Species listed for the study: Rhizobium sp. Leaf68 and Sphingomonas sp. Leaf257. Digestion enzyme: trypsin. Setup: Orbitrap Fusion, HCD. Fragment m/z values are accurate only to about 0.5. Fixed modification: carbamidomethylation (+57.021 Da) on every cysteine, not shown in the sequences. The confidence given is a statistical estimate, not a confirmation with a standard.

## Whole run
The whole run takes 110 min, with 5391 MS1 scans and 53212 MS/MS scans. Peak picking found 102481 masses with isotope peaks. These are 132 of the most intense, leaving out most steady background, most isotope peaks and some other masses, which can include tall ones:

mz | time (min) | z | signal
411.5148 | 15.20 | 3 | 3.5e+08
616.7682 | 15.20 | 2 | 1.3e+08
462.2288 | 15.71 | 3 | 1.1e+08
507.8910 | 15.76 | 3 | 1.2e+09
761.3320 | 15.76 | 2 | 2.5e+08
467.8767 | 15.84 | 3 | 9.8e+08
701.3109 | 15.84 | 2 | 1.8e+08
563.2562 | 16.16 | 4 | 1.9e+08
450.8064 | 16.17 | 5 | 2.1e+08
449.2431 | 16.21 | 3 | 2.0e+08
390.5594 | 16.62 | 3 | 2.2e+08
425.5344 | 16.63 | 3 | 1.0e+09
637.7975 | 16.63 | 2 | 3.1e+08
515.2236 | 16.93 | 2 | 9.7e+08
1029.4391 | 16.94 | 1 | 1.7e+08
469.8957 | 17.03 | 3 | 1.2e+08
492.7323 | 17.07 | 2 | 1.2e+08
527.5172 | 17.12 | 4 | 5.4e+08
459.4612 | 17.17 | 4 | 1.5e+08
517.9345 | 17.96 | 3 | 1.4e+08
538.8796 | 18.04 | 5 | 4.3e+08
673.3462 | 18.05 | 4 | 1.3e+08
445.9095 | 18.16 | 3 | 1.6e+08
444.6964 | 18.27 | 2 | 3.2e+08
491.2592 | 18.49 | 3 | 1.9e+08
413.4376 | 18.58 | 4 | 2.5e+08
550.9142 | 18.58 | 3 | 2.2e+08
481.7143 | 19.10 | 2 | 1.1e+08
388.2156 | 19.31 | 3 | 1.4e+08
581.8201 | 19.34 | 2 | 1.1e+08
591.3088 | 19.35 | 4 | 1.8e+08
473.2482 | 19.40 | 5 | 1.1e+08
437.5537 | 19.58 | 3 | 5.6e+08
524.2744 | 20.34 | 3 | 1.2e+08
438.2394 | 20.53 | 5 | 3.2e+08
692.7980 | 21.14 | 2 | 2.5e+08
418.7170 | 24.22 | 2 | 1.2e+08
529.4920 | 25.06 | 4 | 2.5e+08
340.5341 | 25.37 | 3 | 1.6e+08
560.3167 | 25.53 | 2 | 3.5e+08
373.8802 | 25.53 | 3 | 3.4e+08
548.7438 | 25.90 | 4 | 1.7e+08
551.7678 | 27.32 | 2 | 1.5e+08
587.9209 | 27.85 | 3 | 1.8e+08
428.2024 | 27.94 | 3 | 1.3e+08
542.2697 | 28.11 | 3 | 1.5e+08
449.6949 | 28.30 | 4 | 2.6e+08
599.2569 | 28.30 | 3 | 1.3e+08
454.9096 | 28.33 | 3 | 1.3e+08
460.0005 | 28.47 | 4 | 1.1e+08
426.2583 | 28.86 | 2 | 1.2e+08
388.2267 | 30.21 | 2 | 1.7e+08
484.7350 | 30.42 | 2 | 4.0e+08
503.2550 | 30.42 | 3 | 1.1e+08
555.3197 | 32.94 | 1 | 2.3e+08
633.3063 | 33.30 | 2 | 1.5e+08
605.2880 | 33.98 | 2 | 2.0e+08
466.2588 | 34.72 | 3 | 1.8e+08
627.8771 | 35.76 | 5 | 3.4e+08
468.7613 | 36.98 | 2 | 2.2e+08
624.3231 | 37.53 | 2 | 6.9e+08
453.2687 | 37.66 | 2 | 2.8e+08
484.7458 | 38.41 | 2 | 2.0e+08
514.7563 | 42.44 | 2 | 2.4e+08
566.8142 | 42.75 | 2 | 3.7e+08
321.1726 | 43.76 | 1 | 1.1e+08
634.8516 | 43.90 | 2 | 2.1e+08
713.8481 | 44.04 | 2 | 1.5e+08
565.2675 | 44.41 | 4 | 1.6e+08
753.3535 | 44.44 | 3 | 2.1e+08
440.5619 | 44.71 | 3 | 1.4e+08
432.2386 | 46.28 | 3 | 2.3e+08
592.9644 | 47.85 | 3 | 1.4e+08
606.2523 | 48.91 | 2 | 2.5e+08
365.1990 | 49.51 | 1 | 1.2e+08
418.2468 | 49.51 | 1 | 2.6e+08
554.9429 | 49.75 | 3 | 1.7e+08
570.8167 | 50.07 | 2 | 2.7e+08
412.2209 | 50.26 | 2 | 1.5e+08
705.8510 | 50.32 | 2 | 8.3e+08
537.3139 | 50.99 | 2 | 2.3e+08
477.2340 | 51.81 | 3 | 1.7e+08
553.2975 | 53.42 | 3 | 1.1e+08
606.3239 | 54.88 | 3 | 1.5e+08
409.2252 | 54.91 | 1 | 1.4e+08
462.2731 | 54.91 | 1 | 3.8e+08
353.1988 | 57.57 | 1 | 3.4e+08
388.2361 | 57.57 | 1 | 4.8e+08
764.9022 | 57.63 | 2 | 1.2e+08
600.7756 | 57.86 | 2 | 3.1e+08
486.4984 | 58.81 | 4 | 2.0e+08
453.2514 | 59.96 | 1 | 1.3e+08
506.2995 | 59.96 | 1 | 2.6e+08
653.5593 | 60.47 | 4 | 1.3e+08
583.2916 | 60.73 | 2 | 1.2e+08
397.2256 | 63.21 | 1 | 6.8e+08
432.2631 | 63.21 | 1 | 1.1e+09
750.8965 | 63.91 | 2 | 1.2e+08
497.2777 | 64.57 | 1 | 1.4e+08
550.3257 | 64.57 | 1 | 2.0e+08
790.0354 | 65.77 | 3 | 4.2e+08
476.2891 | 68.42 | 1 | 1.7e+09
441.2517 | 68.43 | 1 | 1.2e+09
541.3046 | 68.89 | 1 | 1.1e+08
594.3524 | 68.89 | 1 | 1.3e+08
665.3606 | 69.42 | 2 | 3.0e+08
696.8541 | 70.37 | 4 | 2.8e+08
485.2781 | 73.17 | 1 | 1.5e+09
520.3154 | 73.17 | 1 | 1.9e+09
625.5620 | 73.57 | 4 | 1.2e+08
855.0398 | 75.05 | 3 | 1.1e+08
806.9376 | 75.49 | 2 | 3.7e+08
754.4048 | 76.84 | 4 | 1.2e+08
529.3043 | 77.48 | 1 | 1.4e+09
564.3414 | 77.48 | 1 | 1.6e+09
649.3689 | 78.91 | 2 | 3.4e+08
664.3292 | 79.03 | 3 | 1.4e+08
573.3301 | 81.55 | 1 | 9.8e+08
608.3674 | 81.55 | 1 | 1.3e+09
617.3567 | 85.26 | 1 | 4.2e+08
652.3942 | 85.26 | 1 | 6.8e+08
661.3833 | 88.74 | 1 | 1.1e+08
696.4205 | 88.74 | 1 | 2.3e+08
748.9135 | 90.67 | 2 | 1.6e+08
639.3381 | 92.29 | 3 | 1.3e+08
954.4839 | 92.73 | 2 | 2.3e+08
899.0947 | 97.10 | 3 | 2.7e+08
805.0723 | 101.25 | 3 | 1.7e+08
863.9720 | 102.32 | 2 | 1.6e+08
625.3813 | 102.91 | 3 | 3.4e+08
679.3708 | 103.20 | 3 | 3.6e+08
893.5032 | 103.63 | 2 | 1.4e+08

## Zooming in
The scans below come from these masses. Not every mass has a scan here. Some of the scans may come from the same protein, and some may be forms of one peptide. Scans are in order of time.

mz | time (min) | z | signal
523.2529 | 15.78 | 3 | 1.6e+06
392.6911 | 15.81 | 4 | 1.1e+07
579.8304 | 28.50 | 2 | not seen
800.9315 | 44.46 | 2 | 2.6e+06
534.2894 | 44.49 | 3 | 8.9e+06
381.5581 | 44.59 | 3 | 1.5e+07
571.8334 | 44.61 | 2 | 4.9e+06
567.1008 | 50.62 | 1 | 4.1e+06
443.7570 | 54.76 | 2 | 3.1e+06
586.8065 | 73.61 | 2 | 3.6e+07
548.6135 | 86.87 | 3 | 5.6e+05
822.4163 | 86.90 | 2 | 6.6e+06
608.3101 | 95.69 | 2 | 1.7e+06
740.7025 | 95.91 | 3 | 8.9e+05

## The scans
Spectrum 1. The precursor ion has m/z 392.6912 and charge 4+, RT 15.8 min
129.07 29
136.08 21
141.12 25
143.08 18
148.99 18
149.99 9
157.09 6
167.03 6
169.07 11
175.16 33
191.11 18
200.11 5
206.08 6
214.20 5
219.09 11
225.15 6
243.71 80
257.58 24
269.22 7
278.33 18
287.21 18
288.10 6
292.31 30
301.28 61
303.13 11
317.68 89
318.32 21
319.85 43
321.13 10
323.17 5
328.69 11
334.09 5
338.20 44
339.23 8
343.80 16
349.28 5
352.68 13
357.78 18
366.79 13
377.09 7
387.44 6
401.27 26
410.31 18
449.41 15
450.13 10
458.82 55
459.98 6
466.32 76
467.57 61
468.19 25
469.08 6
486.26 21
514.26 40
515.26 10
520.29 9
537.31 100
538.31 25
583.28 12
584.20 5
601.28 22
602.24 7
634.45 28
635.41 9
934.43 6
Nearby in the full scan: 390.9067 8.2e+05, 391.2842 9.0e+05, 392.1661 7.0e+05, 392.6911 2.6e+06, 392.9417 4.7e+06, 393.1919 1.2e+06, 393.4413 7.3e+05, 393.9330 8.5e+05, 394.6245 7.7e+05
Fragment assignments: y1 (175.16), y2 (338.20), y3 (466.32), y4 (537.31), y4++ (269.22), y5 (634.45), y5++ (317.68), b3 (377.09), b4 (514.26), b4++ (257.58), b5 (601.28), b5++ (301.28), b6++ (366.79), b7++ (410.31), b8 (934.43), b8++ (467.57), y1-H2O (157.09), y2-NH3 (321.13), y4-NH3 (520.29), b2-NH3 (303.13), b5-H2O (583.28), b6-H2O++ (357.78), b7-H2O++ (401.27), b8-H2O++ (458.82), a3 (349.28), a4 (486.26), a2 or b5-H2O++ (292.31), immonium Y (136.08), b4 13C (515.26), y4 13C (538.31), b5 13C (602.24), y5 13C (635.41)
Candidates:
#1 YRGHSMSDPAKYR (confidence 0.99)

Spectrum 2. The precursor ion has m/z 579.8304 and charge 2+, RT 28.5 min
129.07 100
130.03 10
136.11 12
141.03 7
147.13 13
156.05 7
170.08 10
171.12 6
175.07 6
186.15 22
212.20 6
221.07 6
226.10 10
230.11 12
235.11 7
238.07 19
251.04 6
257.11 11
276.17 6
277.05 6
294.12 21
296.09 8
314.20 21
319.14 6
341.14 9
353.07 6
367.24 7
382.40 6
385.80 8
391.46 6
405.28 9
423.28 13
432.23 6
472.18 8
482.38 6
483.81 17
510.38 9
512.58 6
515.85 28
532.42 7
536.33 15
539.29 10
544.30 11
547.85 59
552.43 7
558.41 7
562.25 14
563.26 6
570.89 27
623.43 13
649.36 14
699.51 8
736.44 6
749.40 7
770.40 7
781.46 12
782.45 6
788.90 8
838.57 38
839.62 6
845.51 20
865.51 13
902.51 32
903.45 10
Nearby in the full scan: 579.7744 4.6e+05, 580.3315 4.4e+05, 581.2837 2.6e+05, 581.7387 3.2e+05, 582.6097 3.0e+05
Fragment assignments: y1 (147.13), y2 (294.12), y4 (536.33), y5 (649.36), y7 (845.51), y8 (902.51), y9++ (515.85), y10++ (544.30), b2 (129.07), b3 (257.11), b4 (314.20), b6 (510.38), b7 (623.43), b8 (736.44), b9 (865.51), y2-H2O (276.17), y3-H2O (405.28), b4-H2O (296.09), a6 (482.38), y3 or y7++ (423.28), prec-H2O++ (570.89), y8 13C (903.45)
Candidates:
#1 AGKGPVILEM(+15.99)K (confidence 0.99)

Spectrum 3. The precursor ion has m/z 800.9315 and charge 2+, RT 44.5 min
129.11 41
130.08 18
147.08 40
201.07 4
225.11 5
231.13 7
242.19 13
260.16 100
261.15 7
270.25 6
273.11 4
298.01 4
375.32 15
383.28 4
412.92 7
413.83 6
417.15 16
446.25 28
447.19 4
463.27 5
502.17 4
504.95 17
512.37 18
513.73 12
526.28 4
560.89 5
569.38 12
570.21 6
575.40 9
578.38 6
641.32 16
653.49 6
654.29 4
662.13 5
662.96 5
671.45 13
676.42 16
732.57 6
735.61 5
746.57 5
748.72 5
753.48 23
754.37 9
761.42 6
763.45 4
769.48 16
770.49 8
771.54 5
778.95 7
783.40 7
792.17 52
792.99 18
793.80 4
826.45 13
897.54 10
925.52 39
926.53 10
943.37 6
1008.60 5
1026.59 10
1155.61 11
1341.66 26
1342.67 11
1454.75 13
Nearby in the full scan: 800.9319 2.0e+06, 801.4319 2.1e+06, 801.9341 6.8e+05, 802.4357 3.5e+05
Fragment assignments: y1 (147.08), y2 (260.16), y3 (375.32), y4 (446.25), y5 (575.40), y6 (676.42), y8++ (417.15), b2 (270.25), b3 (383.28), b4 (512.37), b5 (641.32), b6 (769.48), b7 (826.45), b8 (925.52), b8++ (463.27), b9 (1026.59), b9++ (513.73), b10 (1155.61), b10++ (578.38), b12 (1341.66), b12++ (671.45), b13 (1454.75), b9-H2O (1008.60), b9-H2O++ (504.95), a1 (129.11), a8 (897.54), a2 or y2-H2O (242.19), prec-H2O++ (792.17), y4 13C (447.19), b6 13C (770.49), b8 13C (926.53), b12 13C (1342.67)
Candidates:
#1 RLLEEQGVTEADLK (confidence 0.99)

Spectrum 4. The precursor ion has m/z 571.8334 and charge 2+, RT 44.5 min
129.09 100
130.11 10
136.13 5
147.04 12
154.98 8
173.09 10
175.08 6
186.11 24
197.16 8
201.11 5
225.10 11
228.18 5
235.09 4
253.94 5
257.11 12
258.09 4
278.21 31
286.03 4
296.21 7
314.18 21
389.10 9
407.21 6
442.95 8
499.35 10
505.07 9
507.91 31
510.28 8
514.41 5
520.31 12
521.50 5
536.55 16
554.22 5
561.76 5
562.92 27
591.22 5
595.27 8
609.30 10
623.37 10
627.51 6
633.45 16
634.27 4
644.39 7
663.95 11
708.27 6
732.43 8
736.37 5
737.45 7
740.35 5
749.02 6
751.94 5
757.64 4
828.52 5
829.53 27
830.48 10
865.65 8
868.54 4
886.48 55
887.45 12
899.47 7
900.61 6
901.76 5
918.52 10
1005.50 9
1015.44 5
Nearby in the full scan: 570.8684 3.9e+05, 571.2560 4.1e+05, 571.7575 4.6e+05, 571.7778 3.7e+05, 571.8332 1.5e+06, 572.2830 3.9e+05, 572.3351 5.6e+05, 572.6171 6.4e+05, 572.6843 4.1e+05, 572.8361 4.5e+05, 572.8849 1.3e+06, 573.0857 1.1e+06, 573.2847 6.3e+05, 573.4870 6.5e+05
Compared with scan 2, this peptide measures about 15.99 Da lighter. The peaks in common include that scan's b2, b3, b4, b6, b7, b8, b9 and y1. Moved by the same mass: scan 2's y2 to 278.21, y4 to 520.31, y5 to 633.45, y7 to 829.53, y8 to 886.48.
Fragment assignments: y1 (147.04), y2 (278.21), y3 (407.21), y4 (520.31), y5 (633.45), y6 (732.43), y7 (829.53), y8 (886.48), y9++ (507.91), y10++ (536.55), b2 (129.09), b3 (257.11), b4 (314.18), b6 (510.28), b7 (623.37), b8 (736.37), b9 (865.65), y3-H2O (389.10), y8-H2O (868.54), b4-H2O (296.21), prec-H2O++ (562.92), y4 13C (521.50), y5 13C (634.27), y7 13C (830.48), y8 13C (887.45)
Candidates:
#1 AGKGPVILEMK (confidence 0.99)

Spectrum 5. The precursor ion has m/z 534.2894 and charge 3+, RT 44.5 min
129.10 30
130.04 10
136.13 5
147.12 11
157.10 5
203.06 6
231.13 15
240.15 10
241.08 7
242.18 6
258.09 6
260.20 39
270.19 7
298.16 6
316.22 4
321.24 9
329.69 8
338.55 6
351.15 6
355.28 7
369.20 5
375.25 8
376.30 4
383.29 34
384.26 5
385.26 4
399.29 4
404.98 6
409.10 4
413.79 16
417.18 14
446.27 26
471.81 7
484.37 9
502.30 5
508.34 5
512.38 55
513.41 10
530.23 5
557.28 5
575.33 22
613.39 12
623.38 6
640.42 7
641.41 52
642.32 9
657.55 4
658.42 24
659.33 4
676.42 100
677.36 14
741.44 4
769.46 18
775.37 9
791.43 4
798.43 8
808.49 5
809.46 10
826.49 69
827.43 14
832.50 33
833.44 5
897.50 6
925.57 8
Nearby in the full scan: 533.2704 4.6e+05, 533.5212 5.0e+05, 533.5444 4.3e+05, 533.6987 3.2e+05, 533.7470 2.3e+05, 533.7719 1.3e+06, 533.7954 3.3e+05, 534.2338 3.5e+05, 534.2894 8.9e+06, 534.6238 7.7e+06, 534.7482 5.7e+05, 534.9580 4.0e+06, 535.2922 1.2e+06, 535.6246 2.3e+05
Same neutral mass as scan 3, in a different charge state and at about the same time. Shared peaks include that scan's b8, y1, y2, y3, y4, y5, y6 and y8++.
Fragment assignments: y1 (147.12), y2 (260.20), y3 (375.25), y4 (446.27), y5 (575.33), y6 (676.42), y7 (775.37), y8 (832.50), y8++ (417.18), b2 (270.19), b3 (383.29), b4 (512.38), b5 (641.41), b5++ (321.24), b6 (769.46), b7 (826.49), b7++ (413.79), b8 (925.57), y5-H2O (557.28), y6-H2O (658.42), b5-H2O (623.38), b7-H2O (808.49), b7-NH3 (809.46), a3 (355.28), a4 (484.37), a5 (613.39), a6 (741.44), y1-H2O or a1 (129.10), b3 13C (384.26), b4 13C (513.41), b5 13C (642.32), y6 13C (677.36), b7 13C (827.43), y8 13C (833.44)
Candidates:
#1 RLLEEQGVTEADLK (confidence 0.99)

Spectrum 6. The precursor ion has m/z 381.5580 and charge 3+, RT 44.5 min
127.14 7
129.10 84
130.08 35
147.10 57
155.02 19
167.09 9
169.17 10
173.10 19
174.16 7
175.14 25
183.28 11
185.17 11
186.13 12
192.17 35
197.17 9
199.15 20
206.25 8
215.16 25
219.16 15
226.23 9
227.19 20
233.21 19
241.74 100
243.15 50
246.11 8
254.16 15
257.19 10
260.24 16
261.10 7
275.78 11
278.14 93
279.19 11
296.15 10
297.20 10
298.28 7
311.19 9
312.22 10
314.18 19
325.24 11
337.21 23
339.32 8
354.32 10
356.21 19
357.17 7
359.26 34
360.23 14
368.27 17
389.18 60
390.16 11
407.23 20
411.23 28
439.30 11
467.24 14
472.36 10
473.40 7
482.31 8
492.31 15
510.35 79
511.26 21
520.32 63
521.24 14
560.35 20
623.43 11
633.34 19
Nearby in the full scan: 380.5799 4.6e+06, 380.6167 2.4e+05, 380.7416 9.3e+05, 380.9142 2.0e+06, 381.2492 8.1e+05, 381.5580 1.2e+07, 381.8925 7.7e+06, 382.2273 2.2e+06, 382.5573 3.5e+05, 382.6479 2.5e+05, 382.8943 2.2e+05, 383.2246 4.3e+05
The same neutral mass as scan 4, in a different charge state and at about the same time. Shared peaks include that scan's b4, b6, b7, y1, y2, y3, y4 and y5.
Fragment assignments: y1 (147.10), y2 (278.14), y3 (407.23), y4 (520.32), y5 (633.34), b3 (257.19), b4 (314.18), b5 (411.23), b5++ (206.25), b6 (510.35), b7 (623.43), b7++ (312.22), b4-H2O (296.15), b4-NH3 (297.20), b6-H2O (492.31), b2 or y1-H2O (129.10), b6 13C (511.26), y4 13C (521.24)
Candidates:
#1 AGKGPVILEMK (confidence 0.99)

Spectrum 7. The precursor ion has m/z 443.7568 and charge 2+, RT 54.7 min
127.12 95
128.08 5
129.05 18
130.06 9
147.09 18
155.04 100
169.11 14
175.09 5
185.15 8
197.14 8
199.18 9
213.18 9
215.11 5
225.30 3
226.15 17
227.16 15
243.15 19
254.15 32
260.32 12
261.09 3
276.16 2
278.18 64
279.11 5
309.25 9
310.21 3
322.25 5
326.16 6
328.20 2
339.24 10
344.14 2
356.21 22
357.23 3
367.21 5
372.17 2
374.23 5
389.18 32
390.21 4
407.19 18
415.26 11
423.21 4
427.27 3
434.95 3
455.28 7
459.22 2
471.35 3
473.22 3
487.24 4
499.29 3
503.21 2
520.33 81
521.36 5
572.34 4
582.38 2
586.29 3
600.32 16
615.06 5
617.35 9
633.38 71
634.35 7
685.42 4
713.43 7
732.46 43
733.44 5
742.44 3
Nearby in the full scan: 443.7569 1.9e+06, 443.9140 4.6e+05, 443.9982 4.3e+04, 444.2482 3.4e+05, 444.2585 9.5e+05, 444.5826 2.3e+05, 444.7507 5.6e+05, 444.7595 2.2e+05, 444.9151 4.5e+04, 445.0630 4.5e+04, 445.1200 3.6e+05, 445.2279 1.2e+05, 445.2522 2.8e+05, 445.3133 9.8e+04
Compared with scan 6, this peptide measures about 256.15 Da lighter. Shared peaks include scan 6's y1, y2, y3, y4 and y5. Shifted by that mass: that scan's b5 to 155.04 (b2 here), b6 to 254.15 (b3 here), b7 to 367.21 (b4 here).
Fragment assignments: y1 (147.09), y2 (278.18), y3 (407.19), y4 (520.33), y5 (633.38), y6 (732.46), y7++ (415.26), b2 (155.04), b3 (254.15), b4 (367.21), y1-H2O (129.05), y3-H2O (389.18), y4-NH3 (503.21), a2 (127.12), a3 (226.15), a4 (339.24), y4 13C (521.36), y5 13C (634.35), y6 13C (733.44)
Candidates:
#1 GPVILEMK (confidence 0.99)

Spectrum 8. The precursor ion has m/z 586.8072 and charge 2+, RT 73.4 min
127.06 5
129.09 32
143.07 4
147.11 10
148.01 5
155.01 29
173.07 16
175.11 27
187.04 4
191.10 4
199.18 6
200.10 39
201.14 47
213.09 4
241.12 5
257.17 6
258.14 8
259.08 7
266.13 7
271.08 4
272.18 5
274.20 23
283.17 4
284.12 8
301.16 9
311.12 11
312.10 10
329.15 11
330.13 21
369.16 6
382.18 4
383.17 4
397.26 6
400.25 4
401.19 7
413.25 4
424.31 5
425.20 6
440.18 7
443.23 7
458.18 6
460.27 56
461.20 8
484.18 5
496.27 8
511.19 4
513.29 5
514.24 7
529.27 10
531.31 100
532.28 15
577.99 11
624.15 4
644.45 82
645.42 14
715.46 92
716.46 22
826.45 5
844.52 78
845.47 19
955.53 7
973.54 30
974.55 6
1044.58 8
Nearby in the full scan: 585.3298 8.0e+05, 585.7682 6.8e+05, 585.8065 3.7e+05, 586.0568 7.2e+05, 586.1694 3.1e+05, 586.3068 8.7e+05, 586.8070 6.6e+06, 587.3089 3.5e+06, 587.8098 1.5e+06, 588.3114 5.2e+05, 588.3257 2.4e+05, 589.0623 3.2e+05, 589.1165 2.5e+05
Fragment assignments: y1 (175.11), y2 (274.20), y3 (460.27), y4 (531.31), y5 (644.45), y6 (715.46), y7 (844.52), y8 (973.54), y9 (1044.58), b2 (129.09), b3 (200.10), b4 (329.15), b5 (458.18), b6 (529.27), y2-NH3 (257.17), y3-NH3 (443.23), y4-H2O (513.29), y7-H2O (826.45), y8-H2O (955.53), b4-H2O (311.12), b5-H2O (440.18), b6-H2O (511.19), a4 (301.16), prec-H2O++ (577.99), y3 13C (461.20), y4 13C (532.28), y5 13C (645.42), y6 13C (716.46), y7 13C (845.47), y8 13C (974.55)
Candidates:
#1 GAAEEALAWVR (confidence 0.99)

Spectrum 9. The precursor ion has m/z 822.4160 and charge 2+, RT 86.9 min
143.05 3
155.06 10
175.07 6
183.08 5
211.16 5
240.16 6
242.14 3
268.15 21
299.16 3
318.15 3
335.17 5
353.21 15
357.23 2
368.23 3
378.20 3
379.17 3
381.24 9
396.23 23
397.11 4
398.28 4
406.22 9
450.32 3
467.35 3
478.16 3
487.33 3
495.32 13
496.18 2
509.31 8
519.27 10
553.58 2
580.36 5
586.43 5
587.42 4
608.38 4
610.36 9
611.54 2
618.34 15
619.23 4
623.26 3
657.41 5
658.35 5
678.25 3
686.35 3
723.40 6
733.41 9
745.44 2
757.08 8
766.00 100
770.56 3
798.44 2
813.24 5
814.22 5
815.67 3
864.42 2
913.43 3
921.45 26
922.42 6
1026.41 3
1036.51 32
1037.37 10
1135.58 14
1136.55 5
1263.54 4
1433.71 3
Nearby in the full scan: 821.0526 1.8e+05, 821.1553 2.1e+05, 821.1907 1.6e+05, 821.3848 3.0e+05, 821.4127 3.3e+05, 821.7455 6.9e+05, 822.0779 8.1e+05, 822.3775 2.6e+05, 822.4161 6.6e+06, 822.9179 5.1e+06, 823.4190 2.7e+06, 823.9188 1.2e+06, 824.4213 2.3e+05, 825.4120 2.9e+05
Fragment assignments: y1 (175.07), y2 (335.17), y3 (406.22), y4 (519.27), y5 (618.34), y6 (733.41), y7 (864.42), y8 (921.45), y9 (1036.51), y10 (1135.58), y11 (1263.54), y13 (1433.71), y14++ (766.00), b2 (211.16), b3 (268.15), b4 (381.24), b5 (509.31), b6 (608.38), b7 (723.40), b10 (1026.41), y2-NH3 (318.15), a2 (183.08), a3 (240.16), a4 (353.21), a6 (580.36), y5 13C (619.23), y8 13C (922.42), y9 13C (1037.37), y10 13C (1136.55)
Candidates:
#1 IPGIQVDGMDVLACR (confidence 0.99)

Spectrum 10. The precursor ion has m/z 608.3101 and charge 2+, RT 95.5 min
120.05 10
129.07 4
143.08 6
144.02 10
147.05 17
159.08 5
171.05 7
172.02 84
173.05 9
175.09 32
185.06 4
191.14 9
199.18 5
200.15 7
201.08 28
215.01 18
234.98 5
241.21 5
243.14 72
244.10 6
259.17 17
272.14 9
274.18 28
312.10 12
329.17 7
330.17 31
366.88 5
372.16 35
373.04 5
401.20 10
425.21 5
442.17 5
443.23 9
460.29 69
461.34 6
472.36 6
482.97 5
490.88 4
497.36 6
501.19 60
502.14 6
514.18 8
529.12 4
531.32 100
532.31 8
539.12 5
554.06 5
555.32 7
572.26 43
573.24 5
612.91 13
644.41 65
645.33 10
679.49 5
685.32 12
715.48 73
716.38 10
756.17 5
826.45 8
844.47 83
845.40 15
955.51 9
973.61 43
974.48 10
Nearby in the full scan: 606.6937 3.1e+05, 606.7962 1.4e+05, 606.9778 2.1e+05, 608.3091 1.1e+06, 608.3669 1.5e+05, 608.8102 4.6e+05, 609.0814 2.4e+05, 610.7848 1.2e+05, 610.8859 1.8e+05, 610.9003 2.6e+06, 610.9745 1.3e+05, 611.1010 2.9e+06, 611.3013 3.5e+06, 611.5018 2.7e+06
Relative to scan 8, this peptide measures about 43.01 Da heavier. Shared peaks include scan 8's y1, y2, y3, y4, y5, y6, y7 and y8. Moved by the same mass: scan 8's b2 to 172.02, b3 to 243.14, b4 to 372.16, b5 to 501.19, b6 to 572.26.
Fragment assignments: y1 (175.09), y2 (274.18), y3 (460.29), y4 (531.32), y5 (644.41), y6 (715.48), y7 (844.47), y8 (973.61), b2 (172.02), b3 (243.14), b4 (372.16), b5 (501.19), b6 (572.26), b7 (685.32), y3-H2O (442.17), y3-NH3 (443.23), y7-H2O (826.45), y8-H2O (955.51), a2 (144.02), a3 (215.01), immonium W (159.08), b4 13C (373.04), y3 13C (461.34), b5 13C (502.14), y4 13C (532.31), b6 13C (573.24), y5 13C (645.33), y6 13C (716.38), y7 13C (845.40), y8 13C (974.48)
Candidates:
#1 (+43.01)-GAAEEALAWVR (confidence 0.90)

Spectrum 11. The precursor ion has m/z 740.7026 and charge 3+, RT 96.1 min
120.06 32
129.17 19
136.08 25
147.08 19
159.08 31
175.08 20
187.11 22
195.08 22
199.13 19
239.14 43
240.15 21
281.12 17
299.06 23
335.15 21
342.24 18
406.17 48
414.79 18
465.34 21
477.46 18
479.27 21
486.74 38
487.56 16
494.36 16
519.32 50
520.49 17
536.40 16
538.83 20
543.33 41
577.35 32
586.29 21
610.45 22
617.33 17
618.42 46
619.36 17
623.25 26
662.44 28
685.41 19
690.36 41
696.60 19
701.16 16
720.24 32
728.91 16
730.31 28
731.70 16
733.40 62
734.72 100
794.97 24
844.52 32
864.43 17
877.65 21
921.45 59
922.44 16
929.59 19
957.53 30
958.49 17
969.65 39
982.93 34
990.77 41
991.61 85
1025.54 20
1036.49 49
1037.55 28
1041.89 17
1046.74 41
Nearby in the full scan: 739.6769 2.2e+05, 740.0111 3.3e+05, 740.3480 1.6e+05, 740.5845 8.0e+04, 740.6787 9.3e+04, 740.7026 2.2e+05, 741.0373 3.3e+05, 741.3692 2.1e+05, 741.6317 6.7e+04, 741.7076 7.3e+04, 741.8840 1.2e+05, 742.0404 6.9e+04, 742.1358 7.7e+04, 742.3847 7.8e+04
Relative to scan 9, this peptide measures about 576.27 Da heavier. The peaks in common include that scan's y2, y3, y4, y5, y6, y7, y8 and y9. Moved by the same mass: that scan's b3 to 844.52 (b8 here), b4 to 957.53 (b9 here).
Fragment assignments: y1 (175.08), y2 (335.15), y3 (406.17), y4 (519.32), y5 (618.42), y6 (733.40), y7 (864.43), y8 (921.45), y9 (1036.49), b2 (187.11), b5 (577.35), b6 (690.36), b8 (844.52), b9 (957.53), b9++ (479.27), b10++ (543.33), a2 (159.08), a9 (929.59), prec-H2O+++ (734.72), immonium F (120.06), y4 13C (520.49), y5 13C (619.36), y8 13C (922.44), b9 13C (958.49), y9 13C (1037.55)
Candidates:
#1 GESFRIPGIQVDGMDVLACR (confidence 0.99)

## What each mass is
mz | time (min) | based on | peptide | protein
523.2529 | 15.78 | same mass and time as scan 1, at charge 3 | YRGHSMSDPAKYR | pdhA
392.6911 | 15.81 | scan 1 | YRGHSMSDPAKYR | pdhA
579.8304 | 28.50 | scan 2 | AGKGPVILEM(+15.99)K | pdhA
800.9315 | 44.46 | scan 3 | RLLEEQGVTEADLK | pdhA
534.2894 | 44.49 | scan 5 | RLLEEQGVTEADLK | pdhA
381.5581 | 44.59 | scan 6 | AGKGPVILEMK | pdhA
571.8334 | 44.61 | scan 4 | AGKGPVILEMK | pdhA
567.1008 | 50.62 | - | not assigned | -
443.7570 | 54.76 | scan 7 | GPVILEMK | pdhA
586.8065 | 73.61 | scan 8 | GAAEEALAWVR | pdhA
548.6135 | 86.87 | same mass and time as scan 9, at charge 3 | IPGIQVDGMDVLACR | pdhA
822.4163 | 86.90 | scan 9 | IPGIQVDGMDVLACR | pdhA
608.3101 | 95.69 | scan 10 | (+43.01)-GAAEEALAWVR | pdhA
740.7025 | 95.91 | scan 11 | GESFRIPGIQVDGMDVLACR | pdhA

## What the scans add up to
- Scans 1, 2, 3, 4, 5, 6, 7, 8, 9, 10 and 11: 7 peptides of Pyruvate dehydrogenase E1 component subunit alpha (pdhA, A0A147J320, Sphingomonas sanguinis). These scans cover residues 220-261, 265-277 and 297-310 of its 347 residues.